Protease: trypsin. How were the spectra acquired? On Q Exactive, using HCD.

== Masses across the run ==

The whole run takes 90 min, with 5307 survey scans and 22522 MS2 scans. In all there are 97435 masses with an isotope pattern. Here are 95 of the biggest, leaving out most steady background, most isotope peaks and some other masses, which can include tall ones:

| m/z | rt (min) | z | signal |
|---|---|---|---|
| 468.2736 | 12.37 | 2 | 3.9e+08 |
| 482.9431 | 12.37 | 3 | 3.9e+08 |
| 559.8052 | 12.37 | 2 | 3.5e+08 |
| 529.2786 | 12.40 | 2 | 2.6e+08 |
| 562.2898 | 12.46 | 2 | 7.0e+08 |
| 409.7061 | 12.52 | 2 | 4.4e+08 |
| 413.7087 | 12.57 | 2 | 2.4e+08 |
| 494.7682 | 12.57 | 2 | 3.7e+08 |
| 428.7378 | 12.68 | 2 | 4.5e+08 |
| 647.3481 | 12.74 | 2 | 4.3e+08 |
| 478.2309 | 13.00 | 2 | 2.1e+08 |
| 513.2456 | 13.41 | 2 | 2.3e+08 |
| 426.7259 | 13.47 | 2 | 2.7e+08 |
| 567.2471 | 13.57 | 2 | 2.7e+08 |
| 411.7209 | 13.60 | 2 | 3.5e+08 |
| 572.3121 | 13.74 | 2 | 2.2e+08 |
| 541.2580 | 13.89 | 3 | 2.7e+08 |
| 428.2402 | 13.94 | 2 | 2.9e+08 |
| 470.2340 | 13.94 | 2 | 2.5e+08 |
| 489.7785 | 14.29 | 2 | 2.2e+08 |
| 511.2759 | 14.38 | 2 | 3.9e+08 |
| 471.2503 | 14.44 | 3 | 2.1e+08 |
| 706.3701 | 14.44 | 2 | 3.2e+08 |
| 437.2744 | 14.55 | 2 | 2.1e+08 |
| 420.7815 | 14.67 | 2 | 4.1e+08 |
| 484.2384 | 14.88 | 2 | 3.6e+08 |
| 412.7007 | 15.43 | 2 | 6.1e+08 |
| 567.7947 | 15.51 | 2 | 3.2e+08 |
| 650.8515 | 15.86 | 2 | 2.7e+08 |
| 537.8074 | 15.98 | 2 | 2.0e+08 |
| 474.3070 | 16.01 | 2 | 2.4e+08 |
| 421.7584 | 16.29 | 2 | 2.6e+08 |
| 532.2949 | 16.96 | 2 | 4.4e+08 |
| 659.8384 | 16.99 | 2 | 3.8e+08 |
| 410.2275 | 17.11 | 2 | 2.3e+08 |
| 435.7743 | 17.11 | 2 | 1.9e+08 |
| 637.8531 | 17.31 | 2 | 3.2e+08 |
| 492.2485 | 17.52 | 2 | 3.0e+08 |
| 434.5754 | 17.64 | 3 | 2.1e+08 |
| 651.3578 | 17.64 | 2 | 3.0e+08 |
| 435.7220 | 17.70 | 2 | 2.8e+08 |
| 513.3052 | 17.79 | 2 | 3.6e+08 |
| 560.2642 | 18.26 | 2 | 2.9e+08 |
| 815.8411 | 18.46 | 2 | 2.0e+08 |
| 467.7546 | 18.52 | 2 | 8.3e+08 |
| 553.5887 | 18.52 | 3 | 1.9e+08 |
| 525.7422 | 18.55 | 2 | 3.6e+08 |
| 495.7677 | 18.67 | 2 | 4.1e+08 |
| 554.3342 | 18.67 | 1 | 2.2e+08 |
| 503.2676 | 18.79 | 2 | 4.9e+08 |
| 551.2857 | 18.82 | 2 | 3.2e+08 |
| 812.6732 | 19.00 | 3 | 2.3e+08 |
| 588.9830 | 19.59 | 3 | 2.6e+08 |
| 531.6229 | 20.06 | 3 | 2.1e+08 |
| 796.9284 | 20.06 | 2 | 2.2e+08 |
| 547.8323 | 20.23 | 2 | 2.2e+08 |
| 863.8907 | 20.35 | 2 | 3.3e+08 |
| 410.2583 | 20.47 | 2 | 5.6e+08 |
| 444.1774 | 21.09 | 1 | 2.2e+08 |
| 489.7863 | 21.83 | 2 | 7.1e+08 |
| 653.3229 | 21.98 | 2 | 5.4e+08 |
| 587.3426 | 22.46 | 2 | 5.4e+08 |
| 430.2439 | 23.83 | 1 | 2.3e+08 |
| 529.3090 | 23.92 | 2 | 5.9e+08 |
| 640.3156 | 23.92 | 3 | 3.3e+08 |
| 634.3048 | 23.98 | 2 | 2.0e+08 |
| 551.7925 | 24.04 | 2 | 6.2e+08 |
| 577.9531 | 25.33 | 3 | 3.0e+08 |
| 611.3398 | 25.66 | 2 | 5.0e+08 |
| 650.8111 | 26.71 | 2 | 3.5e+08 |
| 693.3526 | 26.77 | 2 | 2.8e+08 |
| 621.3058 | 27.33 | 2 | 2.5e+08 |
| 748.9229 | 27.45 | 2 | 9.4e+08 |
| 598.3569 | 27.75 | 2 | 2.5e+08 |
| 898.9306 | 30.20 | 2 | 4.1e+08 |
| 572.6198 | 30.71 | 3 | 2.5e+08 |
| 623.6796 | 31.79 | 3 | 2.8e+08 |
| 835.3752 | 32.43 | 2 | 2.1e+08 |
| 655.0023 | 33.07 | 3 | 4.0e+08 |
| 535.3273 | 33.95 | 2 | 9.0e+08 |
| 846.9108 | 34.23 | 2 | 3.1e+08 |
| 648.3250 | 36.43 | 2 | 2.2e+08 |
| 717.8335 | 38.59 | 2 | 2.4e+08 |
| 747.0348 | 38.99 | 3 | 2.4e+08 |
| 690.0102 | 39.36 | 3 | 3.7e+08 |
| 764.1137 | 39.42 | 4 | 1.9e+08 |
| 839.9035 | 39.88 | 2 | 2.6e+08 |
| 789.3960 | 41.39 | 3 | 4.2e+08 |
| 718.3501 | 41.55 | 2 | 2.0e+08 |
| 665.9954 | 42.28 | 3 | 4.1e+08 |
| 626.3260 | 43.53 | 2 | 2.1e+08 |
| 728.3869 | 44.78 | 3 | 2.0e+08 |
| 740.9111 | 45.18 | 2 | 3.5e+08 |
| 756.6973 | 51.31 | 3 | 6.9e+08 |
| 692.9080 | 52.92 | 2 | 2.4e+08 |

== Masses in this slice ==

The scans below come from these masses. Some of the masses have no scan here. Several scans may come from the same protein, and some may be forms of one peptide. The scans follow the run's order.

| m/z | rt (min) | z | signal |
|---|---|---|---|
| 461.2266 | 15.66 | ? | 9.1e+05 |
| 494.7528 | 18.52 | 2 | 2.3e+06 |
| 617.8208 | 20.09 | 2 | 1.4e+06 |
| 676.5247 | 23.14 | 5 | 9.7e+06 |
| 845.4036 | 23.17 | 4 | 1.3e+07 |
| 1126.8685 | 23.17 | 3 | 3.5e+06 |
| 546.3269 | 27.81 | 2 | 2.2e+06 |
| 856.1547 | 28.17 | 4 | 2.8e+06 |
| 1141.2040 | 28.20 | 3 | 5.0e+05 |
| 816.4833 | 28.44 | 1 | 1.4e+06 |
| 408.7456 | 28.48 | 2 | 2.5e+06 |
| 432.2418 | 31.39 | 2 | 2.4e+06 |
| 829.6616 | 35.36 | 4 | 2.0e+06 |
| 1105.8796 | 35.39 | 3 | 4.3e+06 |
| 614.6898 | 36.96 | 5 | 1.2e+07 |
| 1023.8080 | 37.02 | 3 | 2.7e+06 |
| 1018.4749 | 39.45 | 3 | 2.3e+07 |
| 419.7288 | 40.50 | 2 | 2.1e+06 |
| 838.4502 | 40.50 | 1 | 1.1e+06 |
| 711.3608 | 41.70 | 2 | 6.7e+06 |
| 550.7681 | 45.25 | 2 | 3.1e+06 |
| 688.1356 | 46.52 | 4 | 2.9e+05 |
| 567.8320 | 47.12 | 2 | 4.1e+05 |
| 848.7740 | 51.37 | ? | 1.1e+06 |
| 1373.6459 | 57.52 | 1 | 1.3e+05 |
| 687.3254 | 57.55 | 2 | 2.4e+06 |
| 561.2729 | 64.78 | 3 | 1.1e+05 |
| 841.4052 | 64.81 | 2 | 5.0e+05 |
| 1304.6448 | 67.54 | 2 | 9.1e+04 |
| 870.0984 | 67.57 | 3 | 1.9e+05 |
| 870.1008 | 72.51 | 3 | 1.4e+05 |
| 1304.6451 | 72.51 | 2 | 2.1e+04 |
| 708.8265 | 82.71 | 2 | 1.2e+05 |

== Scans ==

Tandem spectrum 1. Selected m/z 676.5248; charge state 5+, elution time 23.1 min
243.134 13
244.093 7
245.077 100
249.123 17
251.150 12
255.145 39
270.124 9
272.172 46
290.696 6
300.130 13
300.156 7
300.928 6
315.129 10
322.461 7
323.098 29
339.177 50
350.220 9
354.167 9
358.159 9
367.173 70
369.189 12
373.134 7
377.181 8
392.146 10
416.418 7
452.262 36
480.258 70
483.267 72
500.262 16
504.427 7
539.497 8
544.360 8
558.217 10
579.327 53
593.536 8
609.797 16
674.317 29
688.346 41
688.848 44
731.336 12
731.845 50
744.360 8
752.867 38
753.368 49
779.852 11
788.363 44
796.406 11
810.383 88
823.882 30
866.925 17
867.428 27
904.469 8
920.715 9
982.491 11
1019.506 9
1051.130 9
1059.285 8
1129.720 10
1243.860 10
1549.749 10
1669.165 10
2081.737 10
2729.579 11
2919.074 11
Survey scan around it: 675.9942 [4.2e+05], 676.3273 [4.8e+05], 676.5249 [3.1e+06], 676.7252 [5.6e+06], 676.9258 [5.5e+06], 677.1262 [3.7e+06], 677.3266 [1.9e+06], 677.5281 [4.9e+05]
What it could be:
- TGAHLVSTHNAEENNALDEFTQWSSRPNPR 99%
Explained peaks: y2 272.172, y4 483.267, y8^2+ 500.262, y11^2+ 688.346, y12^2+ 752.867, y13^2+ 810.383, y14^2+ 866.925, b4 367.173, b5 480.258, b6 579.327, b9 904.469, b12^2+ 609.797, b13^2+ 674.317, b14^2+ 731.336, b15^2+ 788.363, b16^2+ 823.882, y2-17 255.145, y3-17 369.189, y7-17 796.406, y8-17 982.491, y12-17^2+ 744.360, b15-17^2+ 779.852, a4 339.177, a5 452.262, internal EN 244.093, internal DE 245.077, internal FT 249.123, internal HL 251.150, internal NNA 300.130, internal ALD 300.156, internal NAE 315.129, internal HLV 350.220, internal LDE 358.159, internal EEN 373.134, internal FTQ 377.181, internal DEF 392.146, y11^2+ isotope 688.848, y12^2+ isotope 753.368, y14^2+ isotope 867.428

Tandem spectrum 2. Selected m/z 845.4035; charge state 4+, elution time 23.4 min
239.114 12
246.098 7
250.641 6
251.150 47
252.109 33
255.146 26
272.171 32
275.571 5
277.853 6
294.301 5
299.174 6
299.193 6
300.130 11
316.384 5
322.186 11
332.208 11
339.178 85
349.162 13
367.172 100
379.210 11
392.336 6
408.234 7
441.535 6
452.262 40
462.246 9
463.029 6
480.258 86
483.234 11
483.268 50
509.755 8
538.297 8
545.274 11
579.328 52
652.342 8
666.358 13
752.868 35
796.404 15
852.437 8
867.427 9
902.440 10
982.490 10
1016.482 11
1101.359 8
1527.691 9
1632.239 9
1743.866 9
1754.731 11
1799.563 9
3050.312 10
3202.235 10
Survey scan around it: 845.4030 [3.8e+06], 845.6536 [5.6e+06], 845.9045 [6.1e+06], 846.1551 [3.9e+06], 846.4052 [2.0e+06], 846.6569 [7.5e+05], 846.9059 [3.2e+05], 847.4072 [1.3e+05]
The same neutral mass as scan 1, in a different charge state and at about the same time. The peaks in common include scan 1's b4, b5, b6, y2, y4 and y12^2+.
What it could be:
- TGAHLVSTHNAEENNALDEFTQWSSRPNPR 90%
Explained peaks: y2 272.171, y4 483.268, y12^2+ 752.868, y15^2+ 902.440, y17^2+ 1016.482, b4 367.172, b5 480.258, b6 579.328, b7 666.358, b10^2+ 509.755, b11^2+ 545.274, y2-17 255.146, y7-17 796.404, y8-17 982.490, b4-18 349.162, b5-18 462.246, a4 339.178, a5 452.262, internal TH 239.114, internal HL 251.150, internal HN 252.109, internal NAL 299.174, internal NNA 300.130, internal AHL 322.186, internal GAHL 379.210

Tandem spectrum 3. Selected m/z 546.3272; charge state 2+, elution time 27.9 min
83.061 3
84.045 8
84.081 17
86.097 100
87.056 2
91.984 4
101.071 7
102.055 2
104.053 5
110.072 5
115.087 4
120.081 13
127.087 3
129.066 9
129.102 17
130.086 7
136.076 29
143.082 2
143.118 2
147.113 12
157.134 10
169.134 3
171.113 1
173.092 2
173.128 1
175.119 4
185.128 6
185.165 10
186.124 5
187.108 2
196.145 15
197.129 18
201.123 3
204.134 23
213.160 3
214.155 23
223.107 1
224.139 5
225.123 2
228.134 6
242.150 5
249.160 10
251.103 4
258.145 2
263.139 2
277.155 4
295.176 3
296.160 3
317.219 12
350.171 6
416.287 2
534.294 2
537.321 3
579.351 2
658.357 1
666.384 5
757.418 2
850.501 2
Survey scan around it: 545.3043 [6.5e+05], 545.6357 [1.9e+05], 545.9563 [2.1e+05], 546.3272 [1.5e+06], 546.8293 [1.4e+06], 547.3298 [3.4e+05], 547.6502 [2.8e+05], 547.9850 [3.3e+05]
What it could be:
- QIALSYVIGK 99%
Explained peaks: y1 147.113, y2 204.134, y3 317.219, y4 416.287, y5 579.351, y6 666.384, y8 850.501, b2 242.150, y1-18 129.102, y1-17 130.086, y2-18 186.124, y2-17 187.108, b2-18 224.139, b2-17 225.123, b3-18 295.176, b3-17 296.160, b6-18 658.357, b7-18 757.418, a1 101.071, a2 214.155, p-18^2+ 537.321, internal IG-28 143.118, internal IA-28 157.134, internal IG 171.113, internal LS-28 173.128, internal IA 185.128, internal VI-28 185.165, internal LS 201.123, internal VI 213.160, internal SY-28 223.107, internal SY 251.103, internal YV 263.139, internal SYV 350.171, Imm-Q-17 84.045, Imm-K-17 84.081, Imm-L/I 86.097, Imm-Y 136.076

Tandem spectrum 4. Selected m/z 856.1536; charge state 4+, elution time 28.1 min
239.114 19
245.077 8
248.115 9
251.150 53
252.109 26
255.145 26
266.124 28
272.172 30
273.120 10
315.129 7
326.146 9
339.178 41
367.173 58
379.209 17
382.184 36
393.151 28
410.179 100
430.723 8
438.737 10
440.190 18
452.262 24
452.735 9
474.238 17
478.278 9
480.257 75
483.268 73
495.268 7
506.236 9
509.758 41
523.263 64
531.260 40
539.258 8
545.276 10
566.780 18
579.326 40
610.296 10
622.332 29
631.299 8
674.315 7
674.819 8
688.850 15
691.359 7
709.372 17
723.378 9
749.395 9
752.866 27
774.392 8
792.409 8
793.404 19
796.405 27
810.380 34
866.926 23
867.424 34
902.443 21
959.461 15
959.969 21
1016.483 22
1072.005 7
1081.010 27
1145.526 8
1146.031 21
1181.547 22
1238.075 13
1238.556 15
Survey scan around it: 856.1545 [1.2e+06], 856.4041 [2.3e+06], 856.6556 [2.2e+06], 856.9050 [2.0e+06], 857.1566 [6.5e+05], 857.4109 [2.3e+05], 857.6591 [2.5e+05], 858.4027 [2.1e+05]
Against scan 1, this peptide measures about 43.00 Da heavier. Shared peaks include that scan's y2, y4, y12^2+, y13^2+ and y14^2+. Shifted by that mass, divided by the ion's charge: that scan's b4 to 410.179, b5 to 523.263, b6 to 622.332, b12^2+ to 631.299.
What it could be:
- (+43.01)-TGAHLVSTHNAEENNALDEFTQWSSRPNPR 85%
Explained peaks: y2 272.172, y4 483.268, y12^2+ 752.866, y13^2+ 810.380, y14^2+ 866.926, y15^2+ 902.443, y16^2+ 959.461, y17^2+ 1016.483, y18^2+ 1081.010, y19^2+ 1145.526, y21^2+ 1238.075, b3 273.120, b4 410.179, b5 523.263, b6 622.332, b7 709.372, b9^2+ 474.238, b10^2+ 531.260, b11^2+ 566.780, b12^2+ 631.299, y2-17 255.145, y7-17 796.405, y18-18^2+ 1072.005, b7-18 691.359, b8-18 792.409, a4 382.184, a5 495.268, internal TH 239.114, internal DE 245.077, internal HL 251.150, internal HN 252.109, internal GAH 266.124, internal NAE 315.129, internal STH 326.146, internal GAHL 379.209, internal STHN 440.190, y14^2+ isotope 867.424, y16^2+ isotope 959.969, y19^2+ isotope 1146.031

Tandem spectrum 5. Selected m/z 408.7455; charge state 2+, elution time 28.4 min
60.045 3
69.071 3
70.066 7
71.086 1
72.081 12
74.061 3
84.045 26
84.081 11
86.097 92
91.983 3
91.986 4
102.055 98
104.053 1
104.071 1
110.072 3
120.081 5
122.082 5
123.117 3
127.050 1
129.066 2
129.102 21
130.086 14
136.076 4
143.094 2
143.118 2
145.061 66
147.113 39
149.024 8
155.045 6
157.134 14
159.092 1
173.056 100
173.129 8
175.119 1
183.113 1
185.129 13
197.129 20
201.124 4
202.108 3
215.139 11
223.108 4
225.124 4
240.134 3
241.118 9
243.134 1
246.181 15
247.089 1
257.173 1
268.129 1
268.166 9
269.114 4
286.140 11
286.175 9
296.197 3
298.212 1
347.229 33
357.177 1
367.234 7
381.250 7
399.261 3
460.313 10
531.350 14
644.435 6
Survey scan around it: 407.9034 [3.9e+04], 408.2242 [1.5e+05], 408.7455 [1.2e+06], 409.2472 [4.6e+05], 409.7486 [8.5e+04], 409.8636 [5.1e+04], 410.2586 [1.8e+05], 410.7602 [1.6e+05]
What it could be:
- (+43.01)-ELAITVK 90%
Explained peaks: y1 147.113, y2 246.181, y3 347.229, y4 460.313, y5 531.350, y6 644.435, b1 173.056, b2 286.140, b3 357.177, y1-18 129.102, y1-17 130.086, y5-18^2+ 257.173, b2-18 268.129, a1 145.061, internal LA-28 157.134, internal TV-28 173.129, internal TV-18 183.113, internal LA 185.129, internal IT-18 197.129, internal TV 201.124, internal IT 215.139, internal AIT-18 268.166, internal AIT 286.175, internal LAI 298.212, internal LAIT 399.261, Imm-V 72.081, Imm-T 74.061, Imm-E-18 84.045, Imm-K-17 84.081, Imm-L/I 86.097, Imm-E 102.055

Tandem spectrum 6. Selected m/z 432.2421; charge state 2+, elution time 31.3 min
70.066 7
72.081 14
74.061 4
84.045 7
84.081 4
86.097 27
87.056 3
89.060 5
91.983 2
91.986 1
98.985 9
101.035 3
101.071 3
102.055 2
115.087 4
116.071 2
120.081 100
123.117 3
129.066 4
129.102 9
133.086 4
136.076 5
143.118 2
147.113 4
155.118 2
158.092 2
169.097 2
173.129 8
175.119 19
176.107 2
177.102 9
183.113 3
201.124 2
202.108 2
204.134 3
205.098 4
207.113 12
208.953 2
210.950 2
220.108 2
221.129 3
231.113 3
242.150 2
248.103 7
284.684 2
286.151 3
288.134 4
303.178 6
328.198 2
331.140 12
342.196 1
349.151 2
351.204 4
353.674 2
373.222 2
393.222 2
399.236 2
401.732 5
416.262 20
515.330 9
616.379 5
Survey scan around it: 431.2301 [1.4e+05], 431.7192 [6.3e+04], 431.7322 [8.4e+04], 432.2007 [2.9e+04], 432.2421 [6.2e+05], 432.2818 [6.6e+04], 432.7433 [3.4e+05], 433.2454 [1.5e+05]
What it could be:
- (+43.01)-GFTVLQR 85%
Explained peaks: y1 175.119, y2 303.178, y3 416.262, y4 515.330, y5 616.379, b1 101.035, b2 248.103, b3 349.151, y1-17 158.092, y2-17 286.151, y3-17 399.236, y6-18^2+ 373.222, b3-18 331.140, a2 220.108, internal TV-28 173.129, internal TV-18 183.113, internal TV 201.124, internal LQ 242.150, Imm-V 72.081, Imm-T 74.061, Imm-Q-17 84.045, Imm-L/I 86.097, Imm-Q 101.071, Imm-F 120.081

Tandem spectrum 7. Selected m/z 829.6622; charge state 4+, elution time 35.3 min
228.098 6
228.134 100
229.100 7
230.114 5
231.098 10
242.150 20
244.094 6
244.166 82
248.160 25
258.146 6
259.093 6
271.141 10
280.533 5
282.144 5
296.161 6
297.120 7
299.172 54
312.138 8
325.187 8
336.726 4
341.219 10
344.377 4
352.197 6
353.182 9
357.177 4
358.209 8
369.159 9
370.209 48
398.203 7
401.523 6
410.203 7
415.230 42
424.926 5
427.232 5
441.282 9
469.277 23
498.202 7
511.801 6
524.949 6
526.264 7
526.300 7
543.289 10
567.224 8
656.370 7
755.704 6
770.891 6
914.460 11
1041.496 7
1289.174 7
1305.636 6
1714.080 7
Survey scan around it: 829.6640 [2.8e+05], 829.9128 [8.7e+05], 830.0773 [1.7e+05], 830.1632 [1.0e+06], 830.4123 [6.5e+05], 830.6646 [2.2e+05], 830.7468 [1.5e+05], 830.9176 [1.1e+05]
What it could be:
- VQAAVGPMTESLGEGQGQAAKDYIEELQGNPK 90%
Explained peaks: y2 244.166, y3 358.209, y4 415.230, y5 543.289, y6 656.370, y8 914.460, y11 1305.636, b2 228.134, b3 299.172, b4 370.209, b5 469.277, b6 526.300, y4-17 398.203, y5-17 526.264, b3-17 282.144, b4-18 352.197, b4-17 353.182, a5 441.282, internal PM 229.100, internal TE 231.098, internal LQ 242.150, internal GEG 244.094, internal SLG 258.146, internal EE 259.093, internal QAA 271.141, internal AVGP 325.187, internal LGEG 357.177

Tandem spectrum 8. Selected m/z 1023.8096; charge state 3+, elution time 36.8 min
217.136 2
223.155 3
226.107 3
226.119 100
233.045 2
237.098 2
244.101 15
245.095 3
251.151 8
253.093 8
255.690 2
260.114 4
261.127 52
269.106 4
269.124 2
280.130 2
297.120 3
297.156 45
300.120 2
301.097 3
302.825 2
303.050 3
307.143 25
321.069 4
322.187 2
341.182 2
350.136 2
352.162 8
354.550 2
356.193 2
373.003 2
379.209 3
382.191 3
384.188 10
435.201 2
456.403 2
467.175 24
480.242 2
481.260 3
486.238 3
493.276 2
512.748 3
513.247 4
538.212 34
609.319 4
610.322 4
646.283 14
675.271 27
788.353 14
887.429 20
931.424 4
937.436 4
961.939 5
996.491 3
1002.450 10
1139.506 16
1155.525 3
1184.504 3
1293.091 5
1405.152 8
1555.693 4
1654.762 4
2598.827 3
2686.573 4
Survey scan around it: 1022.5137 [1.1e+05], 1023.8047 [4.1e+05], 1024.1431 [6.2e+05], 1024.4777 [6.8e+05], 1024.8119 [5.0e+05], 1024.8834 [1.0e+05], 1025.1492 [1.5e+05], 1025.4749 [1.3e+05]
What it could be:
- IM(+15.99)PQASFDQLHMVSETVHDVLHAC(+57.02)C(+57.02)K 99%
Explained peaks: y2 307.143, y3 467.175, y4 538.212, y5 675.271, y6 788.353, y7 887.429, y8 1002.450, y9 1139.506, y13 1555.693, y14 1654.762, y16^2+ 961.939, y24^2+ 1405.152, b2 261.127, b4 486.238, b5-64 493.276, internal LH-28 223.155, internal PQ 226.119, internal M(+15.99)P 245.095, internal LH 251.151, internal HD 253.093, internal HM 269.106, internal PQA 297.156, internal C(+57.02)C(+57.02) 321.069, internal LHA 322.187, internal SFD 350.136, internal VHD 352.162, internal QLH 379.209, internal LHM 382.191, internal PQAS 384.188, internal LHMV 481.260, internal PQASFD 646.283

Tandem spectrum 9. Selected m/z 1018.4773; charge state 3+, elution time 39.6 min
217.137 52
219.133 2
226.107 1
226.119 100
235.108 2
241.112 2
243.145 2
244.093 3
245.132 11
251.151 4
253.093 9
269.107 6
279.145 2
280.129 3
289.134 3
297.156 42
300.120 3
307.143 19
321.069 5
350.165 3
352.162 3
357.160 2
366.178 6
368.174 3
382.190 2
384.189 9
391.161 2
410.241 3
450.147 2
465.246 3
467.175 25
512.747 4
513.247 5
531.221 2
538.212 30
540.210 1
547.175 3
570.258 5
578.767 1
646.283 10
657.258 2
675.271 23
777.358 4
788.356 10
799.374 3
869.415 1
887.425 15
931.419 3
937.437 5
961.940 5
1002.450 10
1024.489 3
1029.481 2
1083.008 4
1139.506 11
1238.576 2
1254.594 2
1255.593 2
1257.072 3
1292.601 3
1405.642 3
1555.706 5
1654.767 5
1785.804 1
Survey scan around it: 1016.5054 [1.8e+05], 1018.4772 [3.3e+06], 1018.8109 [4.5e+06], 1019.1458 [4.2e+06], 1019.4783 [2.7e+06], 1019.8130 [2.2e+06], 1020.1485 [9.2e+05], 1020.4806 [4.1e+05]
Compared with scan 8, this peptide measures about 16.00 Da lighter. Recurring here: that scan's y5, y6, y7, y8, y9, y13, y14 and y16^2+. Moved by the same mass: scan 8's b2 to 245.132.
What it could be:
- IMPQASFDQLHMVSETVHDVLHAC(+57.02)C(+57.02)K 99%
Explained peaks: y2 307.143, y3 467.175, y4 538.212, y5 675.271, y6 788.356, y7 887.425, y8 1002.450, y9 1139.506, y9^2+ 570.258, y10 1238.576, y13 1555.706, y14 1654.767, y15 1785.804, y16^2+ 961.940, y21^2+ 1257.072, y22^2+ 1292.601, b2 245.132, y2-18 289.134, y3-17 450.147, a2 217.137, internal PQ 226.119, internal SF 235.108, internal HM-28 241.112, internal DQ 244.093, internal LH 251.151, internal HD 253.093, internal HM 269.107, internal PQA 297.156, internal C(+57.02)C(+57.02) 321.069, internal VHD 352.162, internal MPQ 357.160, internal HMV 368.174, internal LHM 382.190, internal PQAS 384.189, internal FDQ 391.161, internal HDVL 465.246, internal PQASFD 646.283

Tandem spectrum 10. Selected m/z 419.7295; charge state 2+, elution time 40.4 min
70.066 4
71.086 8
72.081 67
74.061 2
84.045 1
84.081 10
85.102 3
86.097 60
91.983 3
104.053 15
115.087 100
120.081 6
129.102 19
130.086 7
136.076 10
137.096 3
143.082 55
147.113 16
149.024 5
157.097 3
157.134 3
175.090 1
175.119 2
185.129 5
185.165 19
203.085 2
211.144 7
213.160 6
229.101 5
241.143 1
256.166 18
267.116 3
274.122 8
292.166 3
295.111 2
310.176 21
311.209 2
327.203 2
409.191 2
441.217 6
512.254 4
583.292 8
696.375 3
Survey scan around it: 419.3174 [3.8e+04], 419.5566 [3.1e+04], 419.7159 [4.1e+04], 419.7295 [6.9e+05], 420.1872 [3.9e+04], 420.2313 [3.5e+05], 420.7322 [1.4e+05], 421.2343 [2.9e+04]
What it could be:
- (+43.01)-VLAAMYK 90%
Explained peaks: y1 147.113, y2 310.176, y3 441.217, y4 512.254, y5 583.292, y6 696.375, b1 143.082, b2 256.166, b3 327.203, y1-18 129.102, y1-17 130.086, y2-18 292.166, a1 115.087, internal LA-28 157.134, internal AM-28 175.090, internal LA 185.129, internal AM 203.085, internal MY-28 267.116, internal AAM 274.122, internal MY 295.111, Imm-V 72.081, Imm-K-17 84.081, Imm-L/I 86.097, Imm-M 104.053, Imm-Y 136.076

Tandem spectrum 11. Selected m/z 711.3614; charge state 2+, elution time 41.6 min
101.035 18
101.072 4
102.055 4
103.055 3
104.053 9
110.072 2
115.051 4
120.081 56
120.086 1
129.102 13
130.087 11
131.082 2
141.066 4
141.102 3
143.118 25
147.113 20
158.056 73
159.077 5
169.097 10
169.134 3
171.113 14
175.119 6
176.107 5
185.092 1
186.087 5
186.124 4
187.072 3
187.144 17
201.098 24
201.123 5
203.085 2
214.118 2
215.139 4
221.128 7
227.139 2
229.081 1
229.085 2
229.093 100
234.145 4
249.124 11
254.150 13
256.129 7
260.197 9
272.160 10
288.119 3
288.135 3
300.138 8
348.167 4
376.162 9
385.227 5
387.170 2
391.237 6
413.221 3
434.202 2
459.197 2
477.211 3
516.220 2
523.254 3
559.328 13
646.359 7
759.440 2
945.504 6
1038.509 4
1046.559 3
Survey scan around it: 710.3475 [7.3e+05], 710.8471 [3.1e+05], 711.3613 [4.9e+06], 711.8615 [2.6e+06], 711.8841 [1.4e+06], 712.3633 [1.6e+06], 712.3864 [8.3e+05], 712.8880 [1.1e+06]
What it could be:
- (+43.01)-GGAFTGEISPAMIK 90%
Explained peaks: y1 147.113, y2 260.197, y3 391.237, y5 559.328, y6 646.359, y7 759.440, y9 945.504, y10 1046.559, b1 101.035, b2 158.056, b3 229.093, b4 376.162, b5 477.211, y1-18 129.102, y1-17 130.087, b5-18 459.197, b6-18 516.220, a3 201.098, a4 348.167, internal TG-28 131.082, internal TG-18 141.066, internal PA-28 141.102, internal TG 159.077, internal PA 169.097, internal SP 185.092, internal GE 187.072, internal IS 201.123, internal AM 203.085, internal FT-28 221.128, internal FT 249.124, internal SPA 256.129, internal TGE 288.119, internal PAM 300.138, internal SPAM 387.170, internal PAMI 413.221, Imm-E 102.055, Imm-M 104.053, Imm-F 120.081

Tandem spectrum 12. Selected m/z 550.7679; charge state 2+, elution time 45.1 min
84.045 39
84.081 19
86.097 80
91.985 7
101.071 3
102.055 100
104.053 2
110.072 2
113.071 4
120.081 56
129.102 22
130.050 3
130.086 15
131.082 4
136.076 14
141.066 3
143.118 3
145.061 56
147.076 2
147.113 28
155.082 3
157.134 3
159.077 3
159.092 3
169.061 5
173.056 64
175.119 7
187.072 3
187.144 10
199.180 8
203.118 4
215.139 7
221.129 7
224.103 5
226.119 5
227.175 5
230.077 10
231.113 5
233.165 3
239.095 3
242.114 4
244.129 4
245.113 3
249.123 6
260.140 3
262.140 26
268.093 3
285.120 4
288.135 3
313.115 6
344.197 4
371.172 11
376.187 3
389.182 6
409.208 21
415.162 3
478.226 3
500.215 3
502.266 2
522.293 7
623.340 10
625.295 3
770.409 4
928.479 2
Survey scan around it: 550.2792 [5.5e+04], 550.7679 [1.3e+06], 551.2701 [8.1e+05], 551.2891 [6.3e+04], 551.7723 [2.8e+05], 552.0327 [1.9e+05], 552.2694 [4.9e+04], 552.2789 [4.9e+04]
What it could be:
- (+43.01)-EGTFTLFDK 90%
Explained peaks: y1 147.113, y2 262.140, y3 409.208, y4 522.293, y5 623.340, y6 770.409, y8 928.479, b1 173.056, b2 230.077, y1-18 129.102, y1-17 130.086, y2-18 244.129, y2-17 245.113, b3-18 313.115, a1 145.061, internal GT-28 131.082, internal GT-18 141.066, internal GT 159.077, internal TL-28 187.144, internal TL 215.139, internal TF-28 221.129, internal TF-18 231.113, internal TF 249.123, internal LFD 376.187, Imm-E-18 84.045, Imm-K-17 84.081, Imm-L/I 86.097, Imm-E 102.055, Imm-F 120.081

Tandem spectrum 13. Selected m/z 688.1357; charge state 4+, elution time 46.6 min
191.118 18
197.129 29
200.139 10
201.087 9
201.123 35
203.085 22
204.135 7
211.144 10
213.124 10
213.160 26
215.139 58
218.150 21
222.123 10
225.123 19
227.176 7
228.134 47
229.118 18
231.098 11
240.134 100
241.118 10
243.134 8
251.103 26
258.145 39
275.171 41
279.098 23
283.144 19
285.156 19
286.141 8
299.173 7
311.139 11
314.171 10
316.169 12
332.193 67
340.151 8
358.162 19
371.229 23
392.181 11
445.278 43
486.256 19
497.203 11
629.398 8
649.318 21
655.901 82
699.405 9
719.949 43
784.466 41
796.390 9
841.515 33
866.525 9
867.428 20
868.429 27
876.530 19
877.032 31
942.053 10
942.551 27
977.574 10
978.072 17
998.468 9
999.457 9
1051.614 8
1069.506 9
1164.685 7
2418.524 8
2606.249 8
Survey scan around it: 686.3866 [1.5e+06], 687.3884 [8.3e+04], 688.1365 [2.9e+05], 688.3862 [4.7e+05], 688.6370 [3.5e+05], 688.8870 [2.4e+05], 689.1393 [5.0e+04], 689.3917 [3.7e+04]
What it could be:
- KELDYFAMALEKPARPFLAILGGAK 99%
Explained peaks: y2 218.150, y3 275.171, y4 332.193, y5 445.278, y7 629.398, y13^2+ 655.901, y14^2+ 719.949, y15^2+ 784.466, y17^2+ 876.530, y18^2+ 942.053, y19^2+ 977.574, b2 258.145, b3 371.229, b4 486.256, b5 649.318, b6 796.390, b7 867.428, b8 998.468, b9 1069.506, y2-18 200.139, y2-17 201.123, b2-18 240.134, b2-17 241.118, internal AM 203.085, internal EL-28 215.139, internal EL-18 225.123, internal IL 227.176, internal LGG 228.134, internal LD 229.118, internal EL 243.134, internal DY-28 251.103, internal DY 279.098, internal YF-28 283.144, internal LGGA 299.173, internal YF 311.139, internal ALE 314.171, internal MAL 316.169, internal ELD-18 340.151, internal ELD 358.162, internal LDY 392.181, internal DYFA 497.203, y17^2+ isotope 877.032, y19^2+ isotope 978.072

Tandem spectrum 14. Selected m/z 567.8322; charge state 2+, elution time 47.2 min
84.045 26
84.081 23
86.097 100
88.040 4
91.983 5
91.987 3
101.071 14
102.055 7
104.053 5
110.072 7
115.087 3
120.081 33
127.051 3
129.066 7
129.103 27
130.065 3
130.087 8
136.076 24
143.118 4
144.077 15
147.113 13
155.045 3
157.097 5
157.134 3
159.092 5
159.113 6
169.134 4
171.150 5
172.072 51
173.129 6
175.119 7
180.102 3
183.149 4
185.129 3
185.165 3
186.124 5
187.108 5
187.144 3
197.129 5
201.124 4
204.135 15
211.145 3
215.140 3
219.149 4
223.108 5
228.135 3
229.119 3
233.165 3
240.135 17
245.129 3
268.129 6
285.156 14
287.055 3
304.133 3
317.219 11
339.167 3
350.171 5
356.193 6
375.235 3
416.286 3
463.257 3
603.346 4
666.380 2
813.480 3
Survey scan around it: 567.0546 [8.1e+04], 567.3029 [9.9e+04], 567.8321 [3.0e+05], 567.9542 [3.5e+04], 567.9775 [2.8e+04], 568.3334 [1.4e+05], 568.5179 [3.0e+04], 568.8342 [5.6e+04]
Compared with scan 3, the neutral mass is about 43.01 Da heavier. Recurring here: scan 3's y1, y2, y3, y4 and y6. Moved by the same mass: scan 3's b2 to 285.156.
What it could be:
- (+43.01)-QIALSYVIGK 90%
Explained peaks: y1 147.113, y2 204.135, y3 317.219, y4 416.286, y6 666.380, b1 172.072, b2 285.156, b3 356.193, y1-18 129.103, y1-17 130.087, y2-18 186.124, y2-17 187.108, b2-17 268.129, b3-17 339.167, a1 144.077, internal IA-28 157.134, internal LS-28 173.129, internal IA 185.129, internal LS 201.124, internal SYV 350.171, internal LSYV 463.257, Imm-Q-17 84.045, Imm-K-17 84.081, Imm-L/I 86.097, Imm-Q 101.071, Imm-Y 136.076

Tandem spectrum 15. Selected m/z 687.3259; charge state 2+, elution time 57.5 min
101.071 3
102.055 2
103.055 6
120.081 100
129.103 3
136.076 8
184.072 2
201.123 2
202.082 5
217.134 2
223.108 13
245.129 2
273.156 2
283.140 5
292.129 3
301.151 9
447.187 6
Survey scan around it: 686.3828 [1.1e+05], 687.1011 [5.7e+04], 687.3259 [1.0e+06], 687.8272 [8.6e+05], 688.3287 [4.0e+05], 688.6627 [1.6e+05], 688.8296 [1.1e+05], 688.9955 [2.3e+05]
What it could be:
- NSVYQPFSDIFG 90%
Explained peaks: y2 223.108, b2 202.082, b3 301.151, b2-18 184.072, b3-18 283.140, b4-17 447.187, a3 273.156, internal PF-28 217.134, internal PF 245.129, internal YQ 292.129, Imm-Q 101.071, Imm-F 120.081, Imm-Y 136.076

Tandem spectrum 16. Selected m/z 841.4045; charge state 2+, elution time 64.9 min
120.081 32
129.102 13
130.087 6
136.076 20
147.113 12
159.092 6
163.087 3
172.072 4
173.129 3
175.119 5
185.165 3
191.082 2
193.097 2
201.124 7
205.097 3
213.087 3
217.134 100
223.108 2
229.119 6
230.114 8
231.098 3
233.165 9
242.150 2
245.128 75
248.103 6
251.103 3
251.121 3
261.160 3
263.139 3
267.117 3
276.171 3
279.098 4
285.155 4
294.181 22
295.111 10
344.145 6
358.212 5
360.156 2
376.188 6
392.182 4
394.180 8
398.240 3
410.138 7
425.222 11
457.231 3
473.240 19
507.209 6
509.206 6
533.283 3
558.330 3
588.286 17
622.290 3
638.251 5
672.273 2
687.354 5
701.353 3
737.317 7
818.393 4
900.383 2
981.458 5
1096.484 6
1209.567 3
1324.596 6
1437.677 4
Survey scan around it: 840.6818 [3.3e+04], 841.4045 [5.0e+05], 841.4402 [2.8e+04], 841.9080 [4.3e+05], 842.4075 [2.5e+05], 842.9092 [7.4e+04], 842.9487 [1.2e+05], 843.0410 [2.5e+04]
What it could be:
- PFIDLDYMVYMFK 99%
Explained peaks: y1 147.113, y2 294.181, y3 425.222, y4 588.286, y5 687.354, y6 818.393, y7 981.458, y8 1096.484, y9 1209.567, y10 1324.596, y11 1437.677, b2 245.128, b3 358.212, b4 473.240, b6 701.353, y1-18 129.102, y1-17 130.087, y2-18 276.171, a2 217.134, internal ID-28 201.124, internal ID 229.119, internal FI-28 233.165, internal DY-28 251.103, internal FI 261.160, internal VY 263.139, internal YM-28 267.117, internal DY 279.098, internal YM 295.111, internal DLD 344.145, internal FID 376.188, internal LDY 392.182, internal YMV 394.180, internal DYM 410.138, internal IDLD 457.231, internal DLDY 507.209, internal DYMV 509.206, Imm-F 120.081, Imm-Y 136.076

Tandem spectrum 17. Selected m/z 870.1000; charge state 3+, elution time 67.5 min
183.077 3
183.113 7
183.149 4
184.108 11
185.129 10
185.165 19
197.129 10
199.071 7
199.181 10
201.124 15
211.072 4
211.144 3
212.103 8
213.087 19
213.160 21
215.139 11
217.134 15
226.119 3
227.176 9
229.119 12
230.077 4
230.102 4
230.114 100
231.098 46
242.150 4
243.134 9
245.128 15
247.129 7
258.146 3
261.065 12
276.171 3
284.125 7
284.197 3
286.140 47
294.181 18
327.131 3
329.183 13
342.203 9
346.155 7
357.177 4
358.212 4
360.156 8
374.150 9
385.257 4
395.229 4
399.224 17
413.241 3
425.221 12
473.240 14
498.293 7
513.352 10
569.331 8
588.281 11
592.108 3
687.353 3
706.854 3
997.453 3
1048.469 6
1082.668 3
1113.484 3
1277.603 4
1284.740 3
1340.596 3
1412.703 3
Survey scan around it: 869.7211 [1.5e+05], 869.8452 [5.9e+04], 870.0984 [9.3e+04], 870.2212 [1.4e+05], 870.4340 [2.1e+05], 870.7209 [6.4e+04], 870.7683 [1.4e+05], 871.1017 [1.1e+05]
Relative to scan 16, this peptide measures about 926.48 Da heavier. The peaks in common include that scan's y2, y3, y4 and y5.
What it could be:
- GVEIVAINDPFIDLDYM(+15.99)VYMFK 90%
Explained peaks: y2 294.181, y3 425.221, y4 588.281, y5 687.353, y7 997.453, y10 1340.596, b3 286.140, b4 399.224, b5 498.293, b6 569.331, y2-18 276.171, a3 258.146

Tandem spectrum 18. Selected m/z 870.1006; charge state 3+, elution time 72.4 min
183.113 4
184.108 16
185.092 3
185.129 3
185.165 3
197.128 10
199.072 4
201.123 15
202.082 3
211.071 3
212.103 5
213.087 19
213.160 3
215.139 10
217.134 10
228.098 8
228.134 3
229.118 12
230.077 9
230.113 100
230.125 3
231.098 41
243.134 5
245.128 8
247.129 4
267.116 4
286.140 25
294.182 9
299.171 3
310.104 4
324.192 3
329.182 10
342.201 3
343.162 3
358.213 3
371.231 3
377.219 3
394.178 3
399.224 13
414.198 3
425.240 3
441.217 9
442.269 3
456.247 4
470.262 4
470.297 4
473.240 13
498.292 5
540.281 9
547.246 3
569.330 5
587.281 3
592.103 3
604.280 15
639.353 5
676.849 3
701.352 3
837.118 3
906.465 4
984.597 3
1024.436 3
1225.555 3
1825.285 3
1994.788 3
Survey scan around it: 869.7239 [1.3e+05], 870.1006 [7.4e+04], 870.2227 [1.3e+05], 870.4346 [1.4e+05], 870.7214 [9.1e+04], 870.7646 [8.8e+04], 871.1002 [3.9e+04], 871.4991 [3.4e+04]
Same precursor as scan 17, but 5 min later. A modification may sit on another residue here, which would move the fragments between the two sites. Recurring here: that scan's b3, b4, b5, b6 and y2.
What it could be:
- GVEIVAINDPFIDLDYMVYM(+15.99)FK 90%
Explained peaks: y2 294.182, y3 441.217, y4 604.280, y9 1225.555, b3 286.140, b4 399.224, b5 498.292, b6 569.330, y3-64 377.219, y4-64 540.281, y5-64 639.353, a4 371.231, a5 470.297

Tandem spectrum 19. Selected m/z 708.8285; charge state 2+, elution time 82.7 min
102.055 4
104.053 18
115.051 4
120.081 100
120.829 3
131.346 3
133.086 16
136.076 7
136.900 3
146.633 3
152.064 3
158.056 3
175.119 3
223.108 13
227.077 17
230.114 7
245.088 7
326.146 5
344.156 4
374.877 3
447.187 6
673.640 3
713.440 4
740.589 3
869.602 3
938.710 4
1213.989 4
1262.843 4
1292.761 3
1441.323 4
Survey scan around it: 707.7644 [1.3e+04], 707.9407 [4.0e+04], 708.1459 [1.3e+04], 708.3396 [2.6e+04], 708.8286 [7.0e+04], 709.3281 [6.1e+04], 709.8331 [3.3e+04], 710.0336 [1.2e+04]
What it could be:
- (+43.01)-NSVYQPFSDIFG 40%
Explained peaks: y2 223.108, b1 158.056, b2 245.088, b3 344.156, b2-18 227.077, b3-18 326.146, internal PFSD 447.187, Imm-F 120.081, Imm-Y 136.076

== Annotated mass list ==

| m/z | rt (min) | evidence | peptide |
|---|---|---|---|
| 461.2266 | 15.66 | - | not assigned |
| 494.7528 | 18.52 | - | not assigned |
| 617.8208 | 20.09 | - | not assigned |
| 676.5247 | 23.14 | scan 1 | TGAHLVSTHNAEENNALDEFTQWSSRPNPR |
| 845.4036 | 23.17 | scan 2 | TGAHLVSTHNAEENNALDEFTQWSSRPNPR |
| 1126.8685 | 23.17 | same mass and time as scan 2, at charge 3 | TGAHLVSTHNAEENNALDEFTQWSSRPNPR |
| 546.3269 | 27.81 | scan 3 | QIALSYVIGK |
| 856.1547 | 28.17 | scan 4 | (+43.01)-TGAHLVSTHNAEENNALDEFTQWSSRPNPR |
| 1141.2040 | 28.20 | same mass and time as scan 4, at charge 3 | (+43.01)-TGAHLVSTHNAEENNALDEFTQWSSRPNPR |
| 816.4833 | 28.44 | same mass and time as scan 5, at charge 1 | (+43.01)-ELAITVK |
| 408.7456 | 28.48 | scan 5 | (+43.01)-ELAITVK |
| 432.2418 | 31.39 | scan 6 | (+43.01)-GFTVLQR |
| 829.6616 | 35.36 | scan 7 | VQAAVGPMTESLGEGQGQAAKDYIEELQGNPK |
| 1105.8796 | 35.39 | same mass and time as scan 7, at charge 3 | VQAAVGPMTESLGEGQGQAAKDYIEELQGNPK |
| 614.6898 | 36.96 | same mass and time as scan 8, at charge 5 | IM(+15.99)PQASFDQLHMVSETVHDVLHAC(+57.02)C(+57.02)K |
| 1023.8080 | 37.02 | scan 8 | IM(+15.99)PQASFDQLHMVSETVHDVLHAC(+57.02)C(+57.02)K |
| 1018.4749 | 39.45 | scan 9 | IMPQASFDQLHMVSETVHDVLHAC(+57.02)C(+57.02)K |
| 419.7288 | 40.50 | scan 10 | (+43.01)-VLAAMYK |
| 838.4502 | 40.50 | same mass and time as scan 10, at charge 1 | (+43.01)-VLAAMYK |
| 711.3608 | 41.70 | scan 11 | (+43.01)-GGAFTGEISPAMIK |
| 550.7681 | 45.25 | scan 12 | (+43.01)-EGTFTLFDK |
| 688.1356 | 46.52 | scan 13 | KELDYFAMALEKPARPFLAILGGAK |
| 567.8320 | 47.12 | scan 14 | (+43.01)-QIALSYVIGK |
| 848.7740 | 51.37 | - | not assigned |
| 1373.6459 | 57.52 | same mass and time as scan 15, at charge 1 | NSVYQPFSDIFG |
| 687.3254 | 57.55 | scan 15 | NSVYQPFSDIFG |
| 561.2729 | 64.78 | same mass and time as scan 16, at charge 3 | PFIDLDYMVYMFK |
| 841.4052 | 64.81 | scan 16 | PFIDLDYMVYMFK |
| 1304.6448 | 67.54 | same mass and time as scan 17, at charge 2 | GVEIVAINDPFIDLDYM(+15.99)VYMFK |
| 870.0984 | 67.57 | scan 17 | GVEIVAINDPFIDLDYM(+15.99)VYMFK |
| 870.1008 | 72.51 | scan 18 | GVEIVAINDPFIDLDYMVYM(+15.99)FK |
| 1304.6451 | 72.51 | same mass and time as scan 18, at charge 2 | GVEIVAINDPFIDLDYMVYM(+15.99)FK |
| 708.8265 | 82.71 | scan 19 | (+43.01)-NSVYQPFSDIFG (only a guess) |